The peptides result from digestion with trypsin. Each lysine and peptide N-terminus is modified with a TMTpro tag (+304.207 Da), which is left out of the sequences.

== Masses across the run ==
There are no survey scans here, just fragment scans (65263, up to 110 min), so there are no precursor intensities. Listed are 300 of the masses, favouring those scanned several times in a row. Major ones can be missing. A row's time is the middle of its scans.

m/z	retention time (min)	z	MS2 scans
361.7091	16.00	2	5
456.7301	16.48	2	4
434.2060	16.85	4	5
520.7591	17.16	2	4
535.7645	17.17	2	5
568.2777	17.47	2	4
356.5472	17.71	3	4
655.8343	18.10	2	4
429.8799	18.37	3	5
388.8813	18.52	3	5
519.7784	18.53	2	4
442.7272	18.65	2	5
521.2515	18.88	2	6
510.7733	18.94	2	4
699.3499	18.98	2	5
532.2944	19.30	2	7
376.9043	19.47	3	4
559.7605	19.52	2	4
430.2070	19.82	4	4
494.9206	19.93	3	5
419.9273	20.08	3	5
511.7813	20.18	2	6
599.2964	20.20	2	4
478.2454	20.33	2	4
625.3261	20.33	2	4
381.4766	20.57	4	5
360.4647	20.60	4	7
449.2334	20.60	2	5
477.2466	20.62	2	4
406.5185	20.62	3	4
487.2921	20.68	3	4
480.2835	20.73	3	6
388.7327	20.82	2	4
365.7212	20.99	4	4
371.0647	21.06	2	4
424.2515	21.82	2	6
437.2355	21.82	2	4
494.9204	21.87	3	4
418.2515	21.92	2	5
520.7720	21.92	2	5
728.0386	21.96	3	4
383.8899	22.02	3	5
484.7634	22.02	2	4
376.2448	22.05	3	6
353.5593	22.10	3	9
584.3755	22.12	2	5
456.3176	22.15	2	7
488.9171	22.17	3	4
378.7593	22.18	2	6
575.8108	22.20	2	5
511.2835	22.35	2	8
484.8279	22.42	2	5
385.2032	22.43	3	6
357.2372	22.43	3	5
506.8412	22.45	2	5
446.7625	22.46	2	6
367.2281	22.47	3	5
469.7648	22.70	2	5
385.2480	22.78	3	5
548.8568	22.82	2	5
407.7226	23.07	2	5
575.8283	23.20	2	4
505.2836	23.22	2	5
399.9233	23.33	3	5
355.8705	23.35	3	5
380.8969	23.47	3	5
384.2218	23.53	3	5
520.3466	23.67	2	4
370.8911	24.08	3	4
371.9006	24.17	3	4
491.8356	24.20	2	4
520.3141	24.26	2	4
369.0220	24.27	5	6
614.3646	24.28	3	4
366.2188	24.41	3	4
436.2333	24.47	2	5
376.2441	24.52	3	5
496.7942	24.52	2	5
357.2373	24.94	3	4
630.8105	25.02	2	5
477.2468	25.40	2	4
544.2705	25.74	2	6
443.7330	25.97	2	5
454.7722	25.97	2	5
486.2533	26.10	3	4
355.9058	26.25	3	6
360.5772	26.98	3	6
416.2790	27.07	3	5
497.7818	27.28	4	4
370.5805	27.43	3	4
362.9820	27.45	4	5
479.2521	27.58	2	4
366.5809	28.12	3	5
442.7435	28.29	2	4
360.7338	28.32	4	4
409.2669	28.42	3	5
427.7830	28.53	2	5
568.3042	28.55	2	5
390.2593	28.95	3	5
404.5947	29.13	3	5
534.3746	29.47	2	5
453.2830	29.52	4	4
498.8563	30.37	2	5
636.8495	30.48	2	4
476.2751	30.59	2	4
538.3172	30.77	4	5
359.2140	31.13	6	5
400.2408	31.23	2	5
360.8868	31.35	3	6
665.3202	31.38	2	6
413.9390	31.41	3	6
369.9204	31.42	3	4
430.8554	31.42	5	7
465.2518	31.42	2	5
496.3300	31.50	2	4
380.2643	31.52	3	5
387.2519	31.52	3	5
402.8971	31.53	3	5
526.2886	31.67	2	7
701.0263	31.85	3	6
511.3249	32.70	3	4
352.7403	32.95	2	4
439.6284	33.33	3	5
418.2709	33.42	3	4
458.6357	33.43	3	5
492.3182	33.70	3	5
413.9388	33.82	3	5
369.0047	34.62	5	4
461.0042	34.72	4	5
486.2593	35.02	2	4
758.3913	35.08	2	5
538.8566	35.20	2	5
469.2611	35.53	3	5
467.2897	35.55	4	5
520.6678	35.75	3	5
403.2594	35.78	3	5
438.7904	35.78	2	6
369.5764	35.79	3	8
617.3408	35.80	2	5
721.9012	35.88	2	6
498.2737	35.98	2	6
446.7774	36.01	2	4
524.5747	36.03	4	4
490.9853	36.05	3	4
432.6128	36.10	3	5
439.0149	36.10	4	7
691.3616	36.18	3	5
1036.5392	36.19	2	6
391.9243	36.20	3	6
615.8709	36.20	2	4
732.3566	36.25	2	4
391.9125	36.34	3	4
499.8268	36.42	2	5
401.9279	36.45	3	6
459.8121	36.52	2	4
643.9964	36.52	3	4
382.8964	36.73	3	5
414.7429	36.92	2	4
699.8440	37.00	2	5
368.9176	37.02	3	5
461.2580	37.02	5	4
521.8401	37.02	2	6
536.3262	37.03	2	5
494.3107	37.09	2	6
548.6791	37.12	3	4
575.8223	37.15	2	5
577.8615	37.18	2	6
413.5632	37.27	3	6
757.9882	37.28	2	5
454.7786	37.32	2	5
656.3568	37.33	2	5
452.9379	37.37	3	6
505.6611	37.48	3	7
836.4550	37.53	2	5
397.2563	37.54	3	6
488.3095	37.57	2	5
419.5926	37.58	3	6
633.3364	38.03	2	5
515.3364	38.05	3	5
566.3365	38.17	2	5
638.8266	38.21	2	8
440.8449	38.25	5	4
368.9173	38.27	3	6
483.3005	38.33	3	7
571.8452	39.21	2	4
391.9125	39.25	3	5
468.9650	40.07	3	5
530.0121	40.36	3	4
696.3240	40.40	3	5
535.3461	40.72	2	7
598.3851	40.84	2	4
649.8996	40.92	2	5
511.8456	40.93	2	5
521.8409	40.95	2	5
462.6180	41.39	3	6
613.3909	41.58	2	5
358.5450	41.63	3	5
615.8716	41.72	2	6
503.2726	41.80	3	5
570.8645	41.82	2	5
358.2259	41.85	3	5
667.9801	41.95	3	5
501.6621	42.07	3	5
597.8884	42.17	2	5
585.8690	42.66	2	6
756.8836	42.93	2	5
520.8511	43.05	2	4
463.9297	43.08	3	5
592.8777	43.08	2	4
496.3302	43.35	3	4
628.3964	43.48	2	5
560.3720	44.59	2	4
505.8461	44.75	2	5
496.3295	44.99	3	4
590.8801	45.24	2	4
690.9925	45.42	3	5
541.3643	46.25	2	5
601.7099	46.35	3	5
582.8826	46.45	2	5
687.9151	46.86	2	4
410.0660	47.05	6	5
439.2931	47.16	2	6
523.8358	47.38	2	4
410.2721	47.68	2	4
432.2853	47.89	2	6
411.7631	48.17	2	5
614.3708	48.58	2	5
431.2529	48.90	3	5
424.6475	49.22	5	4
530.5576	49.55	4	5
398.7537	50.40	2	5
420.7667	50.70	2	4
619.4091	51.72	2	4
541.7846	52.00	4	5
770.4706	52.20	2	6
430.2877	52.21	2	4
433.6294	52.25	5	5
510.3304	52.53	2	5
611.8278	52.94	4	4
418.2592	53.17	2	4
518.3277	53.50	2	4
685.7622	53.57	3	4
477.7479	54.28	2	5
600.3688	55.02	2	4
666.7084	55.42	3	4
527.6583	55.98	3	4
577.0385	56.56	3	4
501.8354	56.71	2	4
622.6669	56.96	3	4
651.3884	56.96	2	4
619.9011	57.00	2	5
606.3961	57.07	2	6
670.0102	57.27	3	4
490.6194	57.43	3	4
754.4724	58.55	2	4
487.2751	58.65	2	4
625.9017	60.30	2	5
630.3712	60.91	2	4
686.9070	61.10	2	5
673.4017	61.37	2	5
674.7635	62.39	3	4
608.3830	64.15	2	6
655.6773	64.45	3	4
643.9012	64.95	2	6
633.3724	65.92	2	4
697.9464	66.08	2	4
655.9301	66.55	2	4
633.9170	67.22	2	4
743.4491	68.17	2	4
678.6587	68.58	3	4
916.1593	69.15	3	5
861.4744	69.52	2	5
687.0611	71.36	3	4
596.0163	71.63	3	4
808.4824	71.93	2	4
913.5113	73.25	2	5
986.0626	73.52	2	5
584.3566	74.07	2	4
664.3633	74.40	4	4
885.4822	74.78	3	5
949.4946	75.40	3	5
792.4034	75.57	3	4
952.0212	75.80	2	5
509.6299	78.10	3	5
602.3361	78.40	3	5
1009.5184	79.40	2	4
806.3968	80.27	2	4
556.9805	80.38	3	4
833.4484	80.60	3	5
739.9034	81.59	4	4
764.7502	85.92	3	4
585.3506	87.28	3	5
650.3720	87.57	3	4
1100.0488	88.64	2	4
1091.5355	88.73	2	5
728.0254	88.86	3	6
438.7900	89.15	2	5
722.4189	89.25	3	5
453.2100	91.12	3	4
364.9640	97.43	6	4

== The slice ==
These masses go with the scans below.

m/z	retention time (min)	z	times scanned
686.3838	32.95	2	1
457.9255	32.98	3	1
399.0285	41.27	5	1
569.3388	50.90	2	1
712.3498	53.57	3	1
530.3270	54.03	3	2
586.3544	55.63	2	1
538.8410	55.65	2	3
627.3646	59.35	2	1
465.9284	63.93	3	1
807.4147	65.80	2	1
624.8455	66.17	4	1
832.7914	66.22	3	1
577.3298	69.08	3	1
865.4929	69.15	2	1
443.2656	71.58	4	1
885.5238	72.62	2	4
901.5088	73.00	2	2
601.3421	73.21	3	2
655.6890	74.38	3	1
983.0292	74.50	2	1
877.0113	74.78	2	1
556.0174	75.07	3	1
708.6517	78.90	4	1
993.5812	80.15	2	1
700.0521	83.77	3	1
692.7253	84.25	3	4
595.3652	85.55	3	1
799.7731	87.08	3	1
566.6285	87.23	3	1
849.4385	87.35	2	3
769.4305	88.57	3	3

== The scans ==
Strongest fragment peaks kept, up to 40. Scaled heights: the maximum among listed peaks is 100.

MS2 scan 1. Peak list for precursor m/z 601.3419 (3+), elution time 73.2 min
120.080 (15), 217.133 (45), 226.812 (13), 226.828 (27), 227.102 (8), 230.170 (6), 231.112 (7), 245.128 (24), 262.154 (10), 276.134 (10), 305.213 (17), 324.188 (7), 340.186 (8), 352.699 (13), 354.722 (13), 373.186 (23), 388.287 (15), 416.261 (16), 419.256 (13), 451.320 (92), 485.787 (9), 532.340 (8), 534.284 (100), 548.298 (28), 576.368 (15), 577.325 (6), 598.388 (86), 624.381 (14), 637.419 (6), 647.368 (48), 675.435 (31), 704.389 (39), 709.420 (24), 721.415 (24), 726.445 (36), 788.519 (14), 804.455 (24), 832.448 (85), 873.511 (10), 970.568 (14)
Best candidate: GGDLGQPFQFK - very high
Fragment ions: b3 (534.284) | y1 (451.320) | y2 (598.388) | b6 (832.448) | b4 (647.368) | PF-CO internal (217.133) | b5 (704.389) | y3 (726.445) | y3-NH3 (709.420) | a6 (804.455) | PF internal (245.128) | QPF internal (373.186) | cleaved tag (305.213) | F immonium (120.080) | y5 (970.568) | b2 (419.256) | y4 (873.511) | FQ internal (276.134) | y5++ (485.787)

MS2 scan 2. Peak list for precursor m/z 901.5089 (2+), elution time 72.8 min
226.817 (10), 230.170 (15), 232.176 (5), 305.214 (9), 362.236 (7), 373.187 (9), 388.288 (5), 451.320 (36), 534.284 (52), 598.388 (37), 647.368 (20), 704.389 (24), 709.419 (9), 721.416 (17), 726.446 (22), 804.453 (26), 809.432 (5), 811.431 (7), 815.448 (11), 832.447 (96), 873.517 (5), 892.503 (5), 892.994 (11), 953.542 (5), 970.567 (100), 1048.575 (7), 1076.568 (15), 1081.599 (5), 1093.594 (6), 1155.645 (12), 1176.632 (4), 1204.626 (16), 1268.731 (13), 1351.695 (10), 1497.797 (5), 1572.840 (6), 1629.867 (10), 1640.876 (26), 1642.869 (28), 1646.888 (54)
Same neutral mass as scan 1, in a different charge state and at about the same time. Recurring here: that scan's b4, b5, b6, y1, y2, y3, y4 and y5.
Best candidate: GGDLGQPFQFK - very high
Fragment ions: y5 (970.567) | b6 (832.447) | b3 (534.284) | y2 (598.388) | y1 (451.320) | a6 (804.453) | b5 (704.389) | y3 (726.446) | b4 (647.368) | b9 (1204.626) | b8 (1076.568) | y8 (1268.731) | y7 (1155.645) | parent-NH3++ (892.994) | b10 (1351.695) | cleaved tag (305.214) | y3-NH3 (709.419) | QPF internal (373.187) | a8 (1048.575) | b1 (362.236) | y6-NH3 (1081.599) | y4 (873.517) | y5-NH3 (953.542) | parent-H2O++ (892.503) | a9 (1176.632)

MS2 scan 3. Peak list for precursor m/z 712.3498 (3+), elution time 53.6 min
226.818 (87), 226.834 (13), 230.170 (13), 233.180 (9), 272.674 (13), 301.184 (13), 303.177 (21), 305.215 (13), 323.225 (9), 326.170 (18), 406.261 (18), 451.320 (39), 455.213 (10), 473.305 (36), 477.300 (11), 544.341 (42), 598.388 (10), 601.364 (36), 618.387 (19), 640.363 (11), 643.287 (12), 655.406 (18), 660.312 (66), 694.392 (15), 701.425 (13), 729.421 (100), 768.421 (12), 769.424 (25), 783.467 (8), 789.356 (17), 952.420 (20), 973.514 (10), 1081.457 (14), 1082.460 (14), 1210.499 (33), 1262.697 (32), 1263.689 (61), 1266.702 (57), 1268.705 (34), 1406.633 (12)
Best candidate: PAAGQPVEEYEPMEQR - very high
Fragment ions: b5 (729.421) | y5 (660.312) | b3 (544.341) | b4 (601.364) | b2 (473.305) | y9 (1210.499) | y2 (303.177) | y7 (952.420) | PVE internal (326.170) | y6 (789.356) | y8 M+1 (1082.460) | y8 (1081.457) | cleaved tag (305.215) | a5 (701.425) | y5-NH3 (643.287) | y11 (1406.633) | PVEE internal (455.213)

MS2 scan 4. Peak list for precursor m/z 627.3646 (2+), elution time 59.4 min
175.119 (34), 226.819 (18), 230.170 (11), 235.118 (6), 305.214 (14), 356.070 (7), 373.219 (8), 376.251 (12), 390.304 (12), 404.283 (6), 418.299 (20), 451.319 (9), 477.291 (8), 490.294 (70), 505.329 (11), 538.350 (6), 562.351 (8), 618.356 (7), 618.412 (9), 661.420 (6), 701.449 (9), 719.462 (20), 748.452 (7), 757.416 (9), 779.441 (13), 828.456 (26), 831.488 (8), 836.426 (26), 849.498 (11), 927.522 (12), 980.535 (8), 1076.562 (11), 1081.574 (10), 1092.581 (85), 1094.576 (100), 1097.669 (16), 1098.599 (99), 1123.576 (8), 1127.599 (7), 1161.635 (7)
Best candidate: IGSVSTMVR - high
Fragment ions: y1 (175.119) | y8 (836.426) | b1 (418.299) | cleaved tag (305.214) | a1 (390.304) | b6 (849.498) | b6-H2O (831.488) | b7 (980.535) | b3 (562.351) | b5 (748.452) | parent-H2O++ (618.356) | b4 (661.420)

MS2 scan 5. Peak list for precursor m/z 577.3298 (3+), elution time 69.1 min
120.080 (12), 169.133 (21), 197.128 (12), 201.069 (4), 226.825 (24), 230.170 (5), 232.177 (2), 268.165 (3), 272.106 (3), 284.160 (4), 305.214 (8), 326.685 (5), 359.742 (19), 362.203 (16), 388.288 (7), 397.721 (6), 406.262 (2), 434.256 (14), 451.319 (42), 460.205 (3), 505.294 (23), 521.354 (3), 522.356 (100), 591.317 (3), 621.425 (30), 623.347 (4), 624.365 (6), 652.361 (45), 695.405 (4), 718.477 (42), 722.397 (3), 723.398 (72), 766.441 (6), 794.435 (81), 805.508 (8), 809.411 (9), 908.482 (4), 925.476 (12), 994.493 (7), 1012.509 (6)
Best candidate: EAFAAMSPVAK - very high
Fragment ions: y2 (522.356) | b5 (794.435) | b4 (723.398) | b3 (652.361) | y4 (718.477) | y1 (451.319) | y3 (621.425) | b2 (505.294) | PV-CO internal (169.133) | y4++ (359.742) | b1 (434.256) | b6 (925.476) | PV internal (197.128) | F immonium (120.080) | y5 (805.508) | cleaved tag (305.214) | b7-H2O (994.493) | b7 (1012.509) | a5 (766.441) | a3 (624.365) | SPV internal (284.160) | a4 (695.405) | PVA internal (268.165) | a1 (406.262)

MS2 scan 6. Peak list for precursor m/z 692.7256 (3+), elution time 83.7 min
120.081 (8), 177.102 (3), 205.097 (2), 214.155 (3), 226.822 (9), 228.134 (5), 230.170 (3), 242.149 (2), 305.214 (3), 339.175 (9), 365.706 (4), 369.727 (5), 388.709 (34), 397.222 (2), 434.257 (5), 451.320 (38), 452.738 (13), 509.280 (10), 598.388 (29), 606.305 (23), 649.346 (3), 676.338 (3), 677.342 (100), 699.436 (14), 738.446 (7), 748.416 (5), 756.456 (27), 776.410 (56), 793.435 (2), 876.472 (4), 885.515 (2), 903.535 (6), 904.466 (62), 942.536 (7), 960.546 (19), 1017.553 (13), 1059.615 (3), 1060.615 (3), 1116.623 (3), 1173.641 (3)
Best candidate: EGDAVQLVGFGTFK - very high
Fragment ions: b4 (677.342) | b6 (904.466) | b5 (776.410) | y1 (451.320) | y2 (598.388) | y4 (756.456) | b3 (606.305) | y6 (960.546) | y3 (699.436) | b7 (1017.553) | F immonium (120.081) | y4-H2O (738.446) | y6-H2O (942.536) | a5 (748.416) | VQ internal (228.134) | y4-H2O++ (369.727) | b1 (434.257) | a6 (876.472) | cleaved tag (305.214) | y7 M+1 (1060.615) | GF-CO internal (177.102) | b8 (1116.623) | b9 (1173.641) | y7 (1059.615) | QL-CO internal (214.155) | a4 (649.346) | y5-H2O (885.515) | GF internal (205.097) | QL internal (242.149)

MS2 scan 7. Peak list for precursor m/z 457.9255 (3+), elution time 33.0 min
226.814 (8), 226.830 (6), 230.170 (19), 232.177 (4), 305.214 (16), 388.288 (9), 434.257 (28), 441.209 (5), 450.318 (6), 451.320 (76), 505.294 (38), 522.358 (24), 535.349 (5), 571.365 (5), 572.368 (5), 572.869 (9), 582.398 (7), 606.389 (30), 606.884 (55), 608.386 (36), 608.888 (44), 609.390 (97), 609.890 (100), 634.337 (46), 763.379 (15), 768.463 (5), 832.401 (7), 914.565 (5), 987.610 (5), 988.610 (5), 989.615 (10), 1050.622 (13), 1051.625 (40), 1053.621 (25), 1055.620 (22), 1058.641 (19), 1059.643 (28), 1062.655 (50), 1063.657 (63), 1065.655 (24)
Best candidate: EAEESAK - very high
Fragment ions: y3 (609.390) | y1 (451.320) | b3 (634.337) | b2 (505.294) | b1 (434.257) | y2 (522.358) | cleaved tag (305.214) | b4 (763.379) | b5-H2O (832.401)

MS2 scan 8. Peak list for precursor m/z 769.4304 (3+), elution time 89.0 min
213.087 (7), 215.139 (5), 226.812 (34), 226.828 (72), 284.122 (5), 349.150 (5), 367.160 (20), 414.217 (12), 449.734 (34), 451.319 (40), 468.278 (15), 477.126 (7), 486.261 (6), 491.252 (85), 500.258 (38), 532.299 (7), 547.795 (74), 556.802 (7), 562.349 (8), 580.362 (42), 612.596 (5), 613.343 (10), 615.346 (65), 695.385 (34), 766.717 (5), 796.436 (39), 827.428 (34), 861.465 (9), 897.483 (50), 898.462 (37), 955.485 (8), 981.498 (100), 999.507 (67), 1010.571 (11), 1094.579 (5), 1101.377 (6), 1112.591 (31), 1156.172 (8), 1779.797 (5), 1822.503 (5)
Best candidate: YFPDATILALTTN(deam)EK - very high
Fragment ions: b6-H2O (981.498) | b6 (999.507) | b2 (615.346) | y5 (897.483) | y2 (580.362) | y1 (451.319) | y4 (796.436) | b5 (898.462) | y3 (695.385) | b4 (827.428) | b7 (1112.591) | b1 (468.278) | y6 (1010.571) | y2-H2O (562.349) | PD internal (213.087) | y7-H2O++ (532.299) | PDA internal (284.122) | TI internal (215.139) | b7-H2O (1094.579)

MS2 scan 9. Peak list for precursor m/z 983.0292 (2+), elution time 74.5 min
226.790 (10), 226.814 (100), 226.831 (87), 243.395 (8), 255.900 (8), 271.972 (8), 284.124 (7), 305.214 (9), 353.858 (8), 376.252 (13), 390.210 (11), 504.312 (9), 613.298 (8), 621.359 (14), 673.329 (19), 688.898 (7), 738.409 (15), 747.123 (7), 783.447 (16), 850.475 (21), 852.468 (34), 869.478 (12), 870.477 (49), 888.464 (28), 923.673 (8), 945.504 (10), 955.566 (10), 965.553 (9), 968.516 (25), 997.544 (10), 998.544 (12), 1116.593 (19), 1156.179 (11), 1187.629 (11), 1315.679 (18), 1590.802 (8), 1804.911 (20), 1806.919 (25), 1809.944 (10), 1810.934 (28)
Best candidate: AQFGAAFPVVPGETGGR - high
Fragment ions: y10 (968.516) | b6 (850.475) | y7 (673.329) | b1 (376.252) | b7 M+1 (998.544) | y4 (390.210) | b7 (997.544) | cleaved tag (305.214) | b2 (504.312)

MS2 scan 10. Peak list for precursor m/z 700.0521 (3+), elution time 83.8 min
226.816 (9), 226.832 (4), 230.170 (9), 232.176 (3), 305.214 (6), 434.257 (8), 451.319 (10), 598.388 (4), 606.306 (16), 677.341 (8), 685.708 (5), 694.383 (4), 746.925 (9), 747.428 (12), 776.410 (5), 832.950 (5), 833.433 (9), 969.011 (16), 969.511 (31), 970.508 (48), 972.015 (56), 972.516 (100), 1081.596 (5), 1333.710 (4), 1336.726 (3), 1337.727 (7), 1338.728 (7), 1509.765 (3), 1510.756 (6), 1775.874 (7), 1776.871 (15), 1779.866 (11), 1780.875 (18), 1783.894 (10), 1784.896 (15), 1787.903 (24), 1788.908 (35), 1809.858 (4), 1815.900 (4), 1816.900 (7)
Best candidate: unassigned

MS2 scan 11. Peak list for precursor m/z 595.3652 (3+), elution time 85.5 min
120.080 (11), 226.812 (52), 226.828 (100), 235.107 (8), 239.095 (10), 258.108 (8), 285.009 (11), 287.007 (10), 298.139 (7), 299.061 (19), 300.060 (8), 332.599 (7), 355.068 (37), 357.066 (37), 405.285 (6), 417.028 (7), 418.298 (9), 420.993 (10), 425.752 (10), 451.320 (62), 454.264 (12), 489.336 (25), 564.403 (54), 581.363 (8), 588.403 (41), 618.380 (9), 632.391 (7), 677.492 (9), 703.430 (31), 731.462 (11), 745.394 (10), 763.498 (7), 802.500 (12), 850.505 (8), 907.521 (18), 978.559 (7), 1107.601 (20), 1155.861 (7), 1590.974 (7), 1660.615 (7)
Best candidate: LAVN(deam)FGAEILK - very high
Fragment ions: y1 (451.320) | y2 (564.403) | b3 (588.403) | b4 (703.430) | b2 (489.336) | b8 (1107.601) | b6 (907.521) | F immonium (120.080) | y3 (677.492) | b1 (418.298) | GAE internal (258.108) | b5 (850.505) | b7 (978.559)

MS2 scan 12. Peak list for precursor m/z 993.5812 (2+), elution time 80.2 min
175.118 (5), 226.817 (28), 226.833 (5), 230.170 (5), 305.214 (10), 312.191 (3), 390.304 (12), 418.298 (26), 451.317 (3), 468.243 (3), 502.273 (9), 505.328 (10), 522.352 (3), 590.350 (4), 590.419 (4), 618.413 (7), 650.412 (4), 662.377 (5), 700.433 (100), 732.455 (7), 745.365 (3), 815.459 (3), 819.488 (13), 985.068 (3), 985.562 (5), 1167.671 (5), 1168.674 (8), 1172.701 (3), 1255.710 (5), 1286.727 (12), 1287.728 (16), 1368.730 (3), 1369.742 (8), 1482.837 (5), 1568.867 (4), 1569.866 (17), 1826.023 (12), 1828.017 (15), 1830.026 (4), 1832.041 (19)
Best candidate: ISINSPALADPTLITR - very high
Fragment ions: y6 (700.433) | b1 (418.298) | b10 M+1 (1287.728) | b5 (819.488) | a1 (390.304) | b10 (1286.727) | b2 (505.328) | cleaved tag (305.214) | b3 (618.413) | b4 (732.455) | y1 (175.118) | y11 (1167.671) | parent-NH3++ M+1 (985.562) | y15 (1568.867) | a3 (590.419) | PALAD internal (468.243) | y7 (815.459) | PTL internal (312.191) | parent-NH3++ (985.068)

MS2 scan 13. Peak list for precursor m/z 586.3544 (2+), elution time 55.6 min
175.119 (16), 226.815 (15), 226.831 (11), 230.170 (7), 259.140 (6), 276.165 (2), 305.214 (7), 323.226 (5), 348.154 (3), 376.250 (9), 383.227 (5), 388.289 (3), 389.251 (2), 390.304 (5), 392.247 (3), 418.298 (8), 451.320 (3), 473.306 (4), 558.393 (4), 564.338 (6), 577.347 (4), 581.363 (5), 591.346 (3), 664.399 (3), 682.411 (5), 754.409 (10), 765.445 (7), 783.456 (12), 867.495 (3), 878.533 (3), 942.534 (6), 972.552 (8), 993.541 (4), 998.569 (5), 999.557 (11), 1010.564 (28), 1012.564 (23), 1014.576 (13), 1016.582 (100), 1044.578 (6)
Best candidate: IYTTITR - very high
Fragment ions: y1 (175.119) | b4 (783.456) | y6 (754.409) | b1 (418.298) | cleaved tag (305.214) | b4-H2O (765.445) | y2-NH3 (259.140) | b3 (682.411) | b2 (581.363) | a1 (390.304) | parent-H2O++ (577.347) | y5 (591.346) | b3-H2O (664.399) | b5-H2O (878.533) | y2 (276.165) | y3 (389.251)

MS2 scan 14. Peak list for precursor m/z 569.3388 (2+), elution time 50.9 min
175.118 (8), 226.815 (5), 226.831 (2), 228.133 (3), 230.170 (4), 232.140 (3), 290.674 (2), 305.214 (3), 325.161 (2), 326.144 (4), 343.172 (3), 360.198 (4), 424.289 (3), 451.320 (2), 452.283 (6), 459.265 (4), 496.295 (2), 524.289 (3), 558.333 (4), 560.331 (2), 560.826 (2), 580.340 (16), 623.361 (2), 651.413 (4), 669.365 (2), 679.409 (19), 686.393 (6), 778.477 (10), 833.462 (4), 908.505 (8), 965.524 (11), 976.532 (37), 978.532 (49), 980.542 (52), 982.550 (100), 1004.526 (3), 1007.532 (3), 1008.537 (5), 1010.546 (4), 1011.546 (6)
Best candidate: FQVVQGR - very high
Fragment ions: b3 (679.409) | b2 (580.340) | b4 (778.477) | y1 (175.118) | b1 (452.283) | y6 (686.393) | y3 (360.198) | y4 (459.265) | y5 (558.333) | a3 (651.413) | cleaved tag (305.214) | y3-NH3 (343.172) | a1 (424.289) | y2 (232.140) | parent-NH3++ (560.826) | y6-NH3 (669.365) | parent-H2O++ (560.331)

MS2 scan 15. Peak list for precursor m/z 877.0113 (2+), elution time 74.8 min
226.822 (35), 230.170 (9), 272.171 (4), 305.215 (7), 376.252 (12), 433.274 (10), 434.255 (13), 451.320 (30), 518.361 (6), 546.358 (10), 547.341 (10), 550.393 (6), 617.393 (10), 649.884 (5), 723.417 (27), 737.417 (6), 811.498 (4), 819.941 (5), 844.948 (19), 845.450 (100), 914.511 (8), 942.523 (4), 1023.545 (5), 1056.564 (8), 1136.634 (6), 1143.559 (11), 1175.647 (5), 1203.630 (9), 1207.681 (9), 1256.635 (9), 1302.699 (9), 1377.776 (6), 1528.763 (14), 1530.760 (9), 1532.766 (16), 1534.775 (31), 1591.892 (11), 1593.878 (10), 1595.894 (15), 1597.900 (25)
Best candidate: AGIALN(-nh3)DNFVK - moderate
Fragment ions: y1 (451.320) | b1 (376.252) | b3 (546.358) | b2 (433.274) | b4 (617.393) | y8 (1207.681) | b10 (1302.699) | b9 (1203.630) | b8 (1056.564) | cleaved tag (305.215) | y10 (1377.776) | a3 (518.361) | y7 (1136.634) | y2 (550.393) | a9 (1175.647) | y6 (1023.545) | b7 (942.523) | y4 (811.498)

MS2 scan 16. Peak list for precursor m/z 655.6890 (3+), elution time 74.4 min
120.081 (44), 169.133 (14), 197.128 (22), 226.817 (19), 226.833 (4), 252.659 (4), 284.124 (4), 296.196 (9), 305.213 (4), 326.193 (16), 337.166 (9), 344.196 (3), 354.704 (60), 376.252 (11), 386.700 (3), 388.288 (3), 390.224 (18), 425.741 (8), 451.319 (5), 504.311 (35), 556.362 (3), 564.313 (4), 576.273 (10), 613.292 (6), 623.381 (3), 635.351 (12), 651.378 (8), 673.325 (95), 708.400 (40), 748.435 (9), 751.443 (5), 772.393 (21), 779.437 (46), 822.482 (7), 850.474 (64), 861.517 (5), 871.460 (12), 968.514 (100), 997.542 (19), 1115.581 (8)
The same neutral mass as scan 9, at another charge and at about the same time. Shared peaks include that scan's b1, b2, b6, b7, y7 and y10.
Best candidate: AQFGAAFPVVPGETGGR - very high
Fragment ions: y10 (968.514) | y7 (673.325) | b6 (850.474) | b5 (779.437) | F immonium (120.081) | b4 (708.400) | b2 (504.311) | PV internal (197.128) | y8 (772.393) | b7 (997.542) | PV-CO internal (169.133) | y9 (871.460) | b1 (376.252) | y6 (576.273) | y7++ (337.166) | PVV internal (296.196) | b3 (651.378) | y11 (1115.581) | a6 (822.482) | a5 (751.443) | cleaved tag (305.213) | PGE internal (284.124) | a3 (623.381) | y8++ (386.700) | FPV internal (344.196)

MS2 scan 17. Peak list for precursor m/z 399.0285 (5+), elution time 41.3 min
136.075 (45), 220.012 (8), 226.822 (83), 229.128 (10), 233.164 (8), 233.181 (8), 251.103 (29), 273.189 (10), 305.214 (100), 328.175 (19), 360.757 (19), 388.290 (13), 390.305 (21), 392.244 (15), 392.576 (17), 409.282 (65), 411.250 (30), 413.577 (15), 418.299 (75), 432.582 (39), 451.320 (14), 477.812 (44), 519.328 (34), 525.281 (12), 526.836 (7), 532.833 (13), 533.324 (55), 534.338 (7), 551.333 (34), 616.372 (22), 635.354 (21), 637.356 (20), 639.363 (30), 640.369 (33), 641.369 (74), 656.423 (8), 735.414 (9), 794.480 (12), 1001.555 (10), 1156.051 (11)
Best candidate: LDYGHM(ox)HPIRK - very high
Fragment ions: cleaved tag (305.214) | b1 (418.299) | y4++ (409.282) | b2 (533.324) | Y immonium (136.075) | y5++ (477.812) | y8+++ (432.582) | y6-CH4SO++ (519.328) | y6++ (551.333) | a1 (390.305) | y3++ (360.757) | y7+++ (413.577) | y1 (451.320) | y10+++ (525.281) | y4+++ (273.189)

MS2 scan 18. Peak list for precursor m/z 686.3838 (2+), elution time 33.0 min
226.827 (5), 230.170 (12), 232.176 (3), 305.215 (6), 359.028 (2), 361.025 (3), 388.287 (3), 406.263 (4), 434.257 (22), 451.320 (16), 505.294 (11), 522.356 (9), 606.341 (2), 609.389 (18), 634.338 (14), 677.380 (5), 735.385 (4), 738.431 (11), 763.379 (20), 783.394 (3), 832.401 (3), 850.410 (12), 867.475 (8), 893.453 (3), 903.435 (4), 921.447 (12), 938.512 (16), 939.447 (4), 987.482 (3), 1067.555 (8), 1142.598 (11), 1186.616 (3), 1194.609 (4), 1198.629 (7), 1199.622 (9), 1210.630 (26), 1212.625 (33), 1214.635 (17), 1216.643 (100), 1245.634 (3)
The same neutral mass as scan 7, in a different charge state and at about the same time. The peaks in common include that scan's b1, b2, b3, b4, y1, y2 and y3.
Best candidate: EAEESAK - very high
Fragment ions: b1 (434.257) | b4 (763.379) | y3 (609.389) | y1 (451.320) | y6 (938.512) | b3 (634.338) | b6 (921.447) | b5 (850.410) | y4 (738.431) | b2 (505.294) | y2 (522.356) | y5 (867.475) | cleaved tag (305.215) | parent-H2O++ (677.380) | a1 (406.263) | b6-H2O (903.435) | a4 (735.385) | a6 (893.453) | b5-H2O (832.401) | a3 (606.341)

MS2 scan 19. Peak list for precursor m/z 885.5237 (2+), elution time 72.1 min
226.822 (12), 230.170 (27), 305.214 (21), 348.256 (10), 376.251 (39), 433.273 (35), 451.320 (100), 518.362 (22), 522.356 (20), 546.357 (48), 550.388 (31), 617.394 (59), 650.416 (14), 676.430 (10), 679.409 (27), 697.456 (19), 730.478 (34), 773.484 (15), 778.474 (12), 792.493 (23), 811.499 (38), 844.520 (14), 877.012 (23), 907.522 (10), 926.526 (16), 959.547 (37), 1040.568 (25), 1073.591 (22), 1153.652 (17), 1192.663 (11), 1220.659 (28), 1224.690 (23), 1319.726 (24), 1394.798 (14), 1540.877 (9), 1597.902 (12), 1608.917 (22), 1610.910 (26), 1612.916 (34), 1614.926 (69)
Best candidate: AGIALNDNFVK - very high
Fragment ions: y1 (451.320) | b4 (617.394) | b3 (546.357) | b1 (376.251) | y4 (811.499) | b7 (959.547) | b2 (433.273) | b5 (730.478) | y2 (550.388) | b9 (1220.659) | y6 (1040.568) | b10 (1319.726) | y8 (1224.690) | parent-NH3++ (877.012) | a3 (518.362) | b8 (1073.591) | cleaved tag (305.214) | y3 (697.456) | y7 (1153.652) | y5 (926.526) | b6 (844.520) | y10 (1394.798) | a9 (1192.663) | a1 (348.256)

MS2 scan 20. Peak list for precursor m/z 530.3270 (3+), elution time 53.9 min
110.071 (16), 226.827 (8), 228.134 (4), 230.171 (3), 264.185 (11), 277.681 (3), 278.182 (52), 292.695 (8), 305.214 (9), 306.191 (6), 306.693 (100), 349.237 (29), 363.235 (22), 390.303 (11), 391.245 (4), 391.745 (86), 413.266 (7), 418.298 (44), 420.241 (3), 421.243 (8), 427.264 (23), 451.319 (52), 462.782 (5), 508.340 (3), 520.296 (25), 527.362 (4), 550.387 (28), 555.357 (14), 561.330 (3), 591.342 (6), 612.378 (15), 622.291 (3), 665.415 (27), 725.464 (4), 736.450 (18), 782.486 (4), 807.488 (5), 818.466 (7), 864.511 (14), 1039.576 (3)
Best candidate: IHGLGAADVK - very high
Fragment ions: b3++ (306.693) | b5++ (391.745) | y1 (451.319) | b2++ (278.182) | b1 (418.298) | y2 (550.387) | y3 (665.415) | b8++ (520.296) | b6++ (427.264) | b4++ (363.235) | y4 (736.450) | H immonium (110.071) | b3 (612.378) | b2 (555.357) | y6 (864.511) | a1 (390.303) | cleaved tag (305.214) | y5 (807.488) | b7++ (462.782) | a2 (527.362) | GLG internal (228.134) | b5 (782.486) | b4 (725.464) | b8 (1039.576)

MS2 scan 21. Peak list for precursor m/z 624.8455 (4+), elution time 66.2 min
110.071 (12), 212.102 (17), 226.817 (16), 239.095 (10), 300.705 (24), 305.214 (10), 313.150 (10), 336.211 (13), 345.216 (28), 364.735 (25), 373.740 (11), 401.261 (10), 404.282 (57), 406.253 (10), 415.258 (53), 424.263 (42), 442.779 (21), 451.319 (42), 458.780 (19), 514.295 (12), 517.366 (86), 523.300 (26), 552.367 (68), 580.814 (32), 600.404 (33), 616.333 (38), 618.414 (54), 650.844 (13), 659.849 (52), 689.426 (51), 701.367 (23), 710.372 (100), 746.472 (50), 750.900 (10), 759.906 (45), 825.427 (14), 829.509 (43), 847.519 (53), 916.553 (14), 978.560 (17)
Best candidate: VLTQTMVTSADEGGLHTK - very high
Fragment ions: y11++ (710.372) | b2 (517.366) | y2 (552.367) | b1 (404.282) | b3 (618.414) | b5 (847.519) | y10++ (659.849) | y3 (689.426) | b4 (746.472) | y12++ (759.906) | b5-H2O (829.509) | y1 (451.319) | y9++ (616.333) | b3-H2O (600.404) | y8++ (580.814) | y3++ (345.216) | y7++ (523.300) | y11-H2O++ (701.367) | y6++ (458.780) | b6 (978.560) | y13++ (825.427) | y6 (916.553) | y3-H2O++ (336.211) | y10-H2O++ (650.844) | y7-H2O++ (514.295) | H immonium (110.071) | y12-H2O++ (750.900) | cleaved tag (305.214)

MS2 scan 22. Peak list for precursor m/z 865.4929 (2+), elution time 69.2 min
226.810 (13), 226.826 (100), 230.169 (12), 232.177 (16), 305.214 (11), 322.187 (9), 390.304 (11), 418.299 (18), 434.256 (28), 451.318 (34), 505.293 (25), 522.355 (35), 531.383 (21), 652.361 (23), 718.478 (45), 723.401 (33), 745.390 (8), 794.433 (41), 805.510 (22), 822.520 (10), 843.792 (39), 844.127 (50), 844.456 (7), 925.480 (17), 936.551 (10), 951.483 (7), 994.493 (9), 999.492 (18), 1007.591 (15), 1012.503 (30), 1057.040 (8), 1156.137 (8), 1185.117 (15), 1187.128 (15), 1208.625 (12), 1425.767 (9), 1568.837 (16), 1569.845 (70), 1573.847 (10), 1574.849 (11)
Same neutral mass as scan 5, at another charge and at about the same time. Recurring here: that scan's b4, b5, b6, b7, y1, y2, y4 and y5.
Best candidate: EAFAAMSPVAK - very high
Fragment ions: y4 (718.478) | b5 (794.433) | y2 (522.355) | y1 (451.318) | b4 (723.401) | b7 (1012.503) | b1 (434.256) | b2 (505.293) | b3 (652.361) | y5 (805.510) | b6 (925.480) | y7 (1007.591) | b9 (1208.625) | cleaved tag (305.214) | y6 (936.551) | b7-H2O (994.493)

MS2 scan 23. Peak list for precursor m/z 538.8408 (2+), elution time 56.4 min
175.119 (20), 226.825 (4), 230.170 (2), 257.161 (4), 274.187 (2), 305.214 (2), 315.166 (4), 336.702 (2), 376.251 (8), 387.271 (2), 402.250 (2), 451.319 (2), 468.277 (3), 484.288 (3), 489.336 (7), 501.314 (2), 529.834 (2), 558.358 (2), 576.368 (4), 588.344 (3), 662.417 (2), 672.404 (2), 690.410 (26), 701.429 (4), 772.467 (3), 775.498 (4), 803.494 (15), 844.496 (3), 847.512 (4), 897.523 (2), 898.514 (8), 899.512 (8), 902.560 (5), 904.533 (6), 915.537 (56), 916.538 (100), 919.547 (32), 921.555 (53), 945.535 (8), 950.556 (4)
Best candidate: AISNLVR - very high
Fragment ions: b4 (690.410) | y1 (175.119) | b5 (803.494) | b1 (376.251) | b2 (489.336) | b6 (902.560) | y6 (701.429) | b3 (576.368) | y2-NH3 (257.161) | ISN internal (315.166) | a5 (775.498) | y4-NH3 (484.288) | y5 (588.344) | parent-H2O++ (529.834) | b4-H2O (672.404) | cleaved tag (305.214) | b3-H2O (558.358) | y2 (274.187) | y4 (501.314) | y3 (387.271) | a4 (662.417)

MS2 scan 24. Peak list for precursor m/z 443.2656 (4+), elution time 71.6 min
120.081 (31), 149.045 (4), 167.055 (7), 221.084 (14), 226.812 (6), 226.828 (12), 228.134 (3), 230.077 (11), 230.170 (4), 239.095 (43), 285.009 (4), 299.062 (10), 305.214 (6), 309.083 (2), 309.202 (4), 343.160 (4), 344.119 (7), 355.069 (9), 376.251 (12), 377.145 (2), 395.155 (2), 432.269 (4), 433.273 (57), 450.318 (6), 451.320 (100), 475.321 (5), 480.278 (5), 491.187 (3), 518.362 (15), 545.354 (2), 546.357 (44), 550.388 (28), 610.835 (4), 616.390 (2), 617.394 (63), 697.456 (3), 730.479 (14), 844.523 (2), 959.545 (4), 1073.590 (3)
The same neutral mass as scan 19, in a different charge state and at about the same time. Recurring here: scan 19's b4, b5, b6, b7, b8, y1, y2 and y3.
Best candidate: AGIALNDNFVK - very high
Fragment ions: y1 (451.320) | b4 (617.394) | b2 (433.273) | b3 (546.357) | F immonium (120.081) | y2 (550.388) | a3 (518.362) | b5 (730.479) | b1 (376.251) | ND internal (230.077) | NDN internal (344.119) | cleaved tag (305.214) | LND internal (343.160) | b7 (959.545) | NDNF internal (491.187) | y3 (697.456) | LN internal (228.134) | b8 (1073.590) | b6 (844.523) | DNF internal (377.145)

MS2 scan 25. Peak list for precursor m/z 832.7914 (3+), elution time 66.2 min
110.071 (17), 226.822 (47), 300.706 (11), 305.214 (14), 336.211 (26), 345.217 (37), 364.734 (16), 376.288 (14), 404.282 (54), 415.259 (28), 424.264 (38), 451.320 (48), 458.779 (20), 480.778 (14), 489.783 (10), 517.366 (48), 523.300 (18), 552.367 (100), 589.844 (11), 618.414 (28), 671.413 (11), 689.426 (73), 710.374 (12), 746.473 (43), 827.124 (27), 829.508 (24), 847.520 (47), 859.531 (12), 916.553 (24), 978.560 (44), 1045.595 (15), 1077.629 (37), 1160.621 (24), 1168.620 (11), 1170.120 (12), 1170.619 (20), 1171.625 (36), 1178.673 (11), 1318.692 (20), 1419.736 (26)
The same neutral mass as scan 21, in a different charge state and at about the same time. Shared peaks include scan 21's y1, y2, y3, y3++, y6, y6++, y7++ and y11++.
Best candidate: VLTQTMVTSADEGGLHTK - very high
Fragment ions: y2 (552.367) | y3 (689.426) | b1 (404.282) | b2 (517.366) | y1 (451.320) | b5 (847.520) | b6 (978.560) | b4 (746.473) | y3++ (345.217) | b7 (1077.629) | b3 (618.414) | parent-NH3+++ (827.124) | y3-H2O++ (336.211) | y11 (1419.736) | y6 (916.553) | b5-H2O (829.508) | y8 (1160.621) | y10 (1318.692) | y6++ (458.779) | y7++ (523.300) | H immonium (110.071) | y7 (1045.595) | a1 (376.288) | cleaved tag (305.214) | y11++ (710.374) | y5 (859.531) | b8 (1178.673) | y3-H2O (671.413)

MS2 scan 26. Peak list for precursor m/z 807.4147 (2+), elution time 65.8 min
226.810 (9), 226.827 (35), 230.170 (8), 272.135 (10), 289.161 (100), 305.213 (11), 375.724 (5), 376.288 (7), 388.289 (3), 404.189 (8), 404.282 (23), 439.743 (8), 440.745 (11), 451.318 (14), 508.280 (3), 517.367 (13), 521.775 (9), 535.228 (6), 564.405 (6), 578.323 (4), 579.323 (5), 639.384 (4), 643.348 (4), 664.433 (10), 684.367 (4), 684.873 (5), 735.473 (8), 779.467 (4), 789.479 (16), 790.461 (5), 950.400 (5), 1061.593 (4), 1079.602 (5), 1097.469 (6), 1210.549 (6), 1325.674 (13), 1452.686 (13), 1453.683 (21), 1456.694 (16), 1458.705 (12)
Best candidate: VLFAQSEMN(deam)NR - very high
Fragment ions: y2 (289.161) | b1 (404.282) | b9 (1325.674) | b2 (517.367) | cleaved tag (305.213) | b3 (664.433) | y2-NH3 (272.135) | y3 (404.189) | b4 (735.473) | a1 (376.288) | y10 (1210.549) | y9 (1097.469) | y4 (535.228) | b7 (1079.602) | y8 (950.400) | b7-H2O (1061.593)

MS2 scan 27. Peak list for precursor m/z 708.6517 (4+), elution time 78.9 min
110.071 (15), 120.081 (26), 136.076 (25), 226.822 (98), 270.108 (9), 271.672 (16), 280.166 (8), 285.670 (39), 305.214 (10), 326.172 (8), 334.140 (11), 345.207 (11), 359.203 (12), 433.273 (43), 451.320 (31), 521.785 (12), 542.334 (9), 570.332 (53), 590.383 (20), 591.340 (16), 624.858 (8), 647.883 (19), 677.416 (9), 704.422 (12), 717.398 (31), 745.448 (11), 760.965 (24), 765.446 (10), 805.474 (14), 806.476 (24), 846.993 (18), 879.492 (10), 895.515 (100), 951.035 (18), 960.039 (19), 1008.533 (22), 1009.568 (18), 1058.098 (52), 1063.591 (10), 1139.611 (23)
Best candidate: QHFPVEPGDLLLTGTPAGVGPIRR - high
Fragment ions: y18++ (895.515) | b2 (570.332) | y21++ (1058.098) | b1 (433.273) | b2++ (285.670) | b3 (717.398) | F immonium (120.081) | y15++ (760.965) | b7 (1139.611) | y19++ (960.039) | y13++ (647.883) | y20++ (1009.568) | y17++ (846.993) | y19-H2O++ (951.035) | y12++ (591.340) | H immonium (110.071) | y14++ (704.422) | b6++ (521.785) | b3++ (359.203) | cleaved tag (305.214) | y11-NH3 (1063.591) | PGD internal (270.108) | a2 (542.334) | PVE internal (326.172)

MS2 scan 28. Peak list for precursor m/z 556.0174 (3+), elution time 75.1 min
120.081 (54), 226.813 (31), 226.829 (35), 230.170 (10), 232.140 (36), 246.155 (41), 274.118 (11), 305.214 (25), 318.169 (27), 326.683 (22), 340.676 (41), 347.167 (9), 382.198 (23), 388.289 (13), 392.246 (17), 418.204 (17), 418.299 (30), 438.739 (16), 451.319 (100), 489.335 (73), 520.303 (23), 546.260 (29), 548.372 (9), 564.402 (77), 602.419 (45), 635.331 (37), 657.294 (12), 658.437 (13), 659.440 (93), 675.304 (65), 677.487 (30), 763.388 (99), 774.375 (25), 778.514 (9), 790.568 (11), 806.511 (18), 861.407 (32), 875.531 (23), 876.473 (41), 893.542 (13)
Best candidate: SQDQLLLIK - very high
Fragment ions: y1 (451.319) | b4 (763.388) | y2 (564.402) | b5 (876.473) | b3 (635.331) | y3 (677.487) | cleaved tag (305.214) | b2 (520.303) | b1 (392.246) | y4 (790.568)
Apparently also in the isolation window: LALGFSVEQADGR (3+, m/z 556.31): y2 (232.140) | y3 (347.167) | y4 (418.204) | b2 (489.335) | y5 (546.260) | b3 (602.419) | b4 (659.440) | y6 (675.304) | y7 (774.375) | b5 (806.511) | y8 (861.407) | b6 (893.542)

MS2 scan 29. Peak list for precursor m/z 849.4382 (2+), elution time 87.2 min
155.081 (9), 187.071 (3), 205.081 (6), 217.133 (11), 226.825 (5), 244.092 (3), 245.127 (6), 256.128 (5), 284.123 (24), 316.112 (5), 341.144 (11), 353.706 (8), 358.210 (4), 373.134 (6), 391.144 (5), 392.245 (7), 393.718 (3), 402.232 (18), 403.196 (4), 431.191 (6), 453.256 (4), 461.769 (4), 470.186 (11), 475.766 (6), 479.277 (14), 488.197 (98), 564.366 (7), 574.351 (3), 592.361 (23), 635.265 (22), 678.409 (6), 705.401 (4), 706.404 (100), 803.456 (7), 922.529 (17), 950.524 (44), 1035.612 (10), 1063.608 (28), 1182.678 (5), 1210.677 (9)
Best candidate: SSINPFLFPGEGE - very high
Fragment ions: b4 (706.404) | y5 (488.197) | b6 (950.524) | b7 (1063.608) | PGE internal (284.123) | b3 (592.361) | y6 (635.265) | a6 (922.529) | b2 (479.277) | PGEG internal (341.144) | y5-H2O (470.186) | PF-CO internal (217.133) | a7 (1035.612) | PG internal (155.081) | b8 (1210.677) | b5 (803.456) | a3 (564.366) | b1 (392.245) | a4 (678.409) | y2 (205.081) | y4-H2O (373.134) | PF internal (245.127) | FPGE internal (431.191) | y4 (391.144) | y3-H2O (316.112) | a8 (1182.678) | PFL internal (358.210) | y2-H2O (187.071) | GEG internal (244.092) | b3-H2O (574.351)

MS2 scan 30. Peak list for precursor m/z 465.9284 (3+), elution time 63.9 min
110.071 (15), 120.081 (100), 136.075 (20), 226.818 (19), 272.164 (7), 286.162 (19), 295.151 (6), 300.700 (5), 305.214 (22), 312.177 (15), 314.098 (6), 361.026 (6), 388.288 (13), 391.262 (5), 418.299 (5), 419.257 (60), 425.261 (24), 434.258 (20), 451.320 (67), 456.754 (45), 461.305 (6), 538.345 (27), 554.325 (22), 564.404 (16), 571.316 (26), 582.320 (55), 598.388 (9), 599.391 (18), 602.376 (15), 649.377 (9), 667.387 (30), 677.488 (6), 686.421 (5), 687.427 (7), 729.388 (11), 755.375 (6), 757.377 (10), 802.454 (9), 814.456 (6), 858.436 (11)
Best candidate: NYFEIIHR - very high
Fragment ions: F immonium (120.081) | b1 (419.257) | b2 (582.320) | y5 (667.387) | y4 (538.345) | y3 (425.261) | a2 (554.325) | cleaved tag (305.214) | Y immonium (136.075) | y2 (312.177) | H immonium (110.071) | b3 (729.388) | b4 (858.436) | y5-H2O (649.377) | y2-NH3 (295.151) | y6 (814.456) | a1 (391.262)

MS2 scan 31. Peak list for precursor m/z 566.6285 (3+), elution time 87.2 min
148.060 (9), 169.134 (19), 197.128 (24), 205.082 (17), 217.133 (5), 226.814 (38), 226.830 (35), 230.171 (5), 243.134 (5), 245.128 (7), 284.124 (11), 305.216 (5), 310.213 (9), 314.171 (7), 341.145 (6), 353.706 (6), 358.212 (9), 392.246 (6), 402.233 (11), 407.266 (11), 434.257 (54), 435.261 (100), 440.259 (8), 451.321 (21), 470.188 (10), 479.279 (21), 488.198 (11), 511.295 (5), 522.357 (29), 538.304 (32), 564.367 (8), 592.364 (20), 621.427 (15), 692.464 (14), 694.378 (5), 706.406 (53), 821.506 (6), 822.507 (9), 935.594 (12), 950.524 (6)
The same neutral mass as scan 29, in a different charge state and at about the same time. Recurring here: scan 29's b1, b2, b3, b4, b6, y2 and y5.
Best candidate: SSINPFLFPGEGE - very high
Fragment ions: b4 (706.406) | b2 (479.279) | b3 (592.364) | y2 (205.082) | y5 (488.198) | PGE internal (284.124) | y5-H2O (470.188) | y1 (148.060) | PFL internal (358.212) | a3 (564.367) | b1 (392.246) | b6 (950.524) | PGEG internal (341.145) | cleaved tag (305.216)

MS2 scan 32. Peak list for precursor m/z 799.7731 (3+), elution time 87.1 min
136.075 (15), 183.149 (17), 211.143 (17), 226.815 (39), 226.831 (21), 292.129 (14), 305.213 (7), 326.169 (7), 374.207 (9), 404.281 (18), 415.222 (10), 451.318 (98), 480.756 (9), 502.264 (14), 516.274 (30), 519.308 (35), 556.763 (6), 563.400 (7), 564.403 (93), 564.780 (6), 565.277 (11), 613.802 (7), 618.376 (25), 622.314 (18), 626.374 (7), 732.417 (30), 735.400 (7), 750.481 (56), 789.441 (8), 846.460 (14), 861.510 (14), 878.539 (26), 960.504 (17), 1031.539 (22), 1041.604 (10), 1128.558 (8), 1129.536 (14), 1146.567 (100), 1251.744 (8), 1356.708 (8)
Best candidate: VDVNGGNADPLYQWLK - very high
Fragment ions: b9 (1146.567) | y1 (451.318) | y2 (564.403) | y3 (750.481) | b2 (519.308) | b4 (732.417) | y4 (878.539) | b3 (618.376) | b8 (1031.539) | b1 (404.281) | PL-CO internal (183.149) | PL internal (211.143) | b7 (960.504) | Y immonium (136.075) | b6 (846.460) | PLYQ internal (502.264) | y4-NH3 (861.510) | YQ internal (292.129) | b9-NH3 (1129.536) | y5 (1041.604) | PLY internal (374.207) | b11 (1356.708) | y7 (1251.744) | b5 (789.441) | b9-H2O (1128.558) | cleaved tag (305.213) | y7++ (626.374) | DPL internal (326.169)

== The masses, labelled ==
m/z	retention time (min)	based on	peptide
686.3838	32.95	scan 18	EAEESAK
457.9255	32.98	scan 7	EAEESAK
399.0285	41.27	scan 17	LDYGHM(ox)HPIRK
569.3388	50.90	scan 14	FQVVQGR
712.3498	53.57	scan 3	PAAGQPVEEYEPMEQR
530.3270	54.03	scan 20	IHGLGAADVK
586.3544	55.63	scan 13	IYTTITR
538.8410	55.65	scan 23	AISNLVR
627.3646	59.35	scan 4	IGSVSTMVR
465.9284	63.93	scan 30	NYFEIIHR
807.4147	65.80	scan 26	VLFAQSEMN(deam)NR
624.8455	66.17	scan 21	VLTQTMVTSADEGGLHTK
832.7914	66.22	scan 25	VLTQTMVTSADEGGLHTK
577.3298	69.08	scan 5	EAFAAMSPVAK
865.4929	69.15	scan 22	EAFAAMSPVAK
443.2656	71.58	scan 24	AGIALNDNFVK
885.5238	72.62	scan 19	AGIALNDNFVK
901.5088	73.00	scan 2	GGDLGQPFQFK
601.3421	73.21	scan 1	GGDLGQPFQFK
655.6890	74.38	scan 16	AQFGAAFPVVPGETGGR
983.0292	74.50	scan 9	AQFGAAFPVVPGETGGR
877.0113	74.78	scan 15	AGIALN(-nh3)DNFVK (uncertain)
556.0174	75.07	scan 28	SQDQLLLIK
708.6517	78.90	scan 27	QHFPVEPGDLLLTGTPAGVGPIRR
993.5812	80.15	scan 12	ISINSPALADPTLITR
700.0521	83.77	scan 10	not assigned
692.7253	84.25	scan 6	EGDAVQLVGFGTFK
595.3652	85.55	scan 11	LAVN(deam)FGAEILK
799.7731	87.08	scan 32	VDVNGGNADPLYQWLK
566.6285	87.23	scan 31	SSINPFLFPGEGE
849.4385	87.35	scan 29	SSINPFLFPGEGE
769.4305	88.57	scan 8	YFPDATILALTTN(deam)EK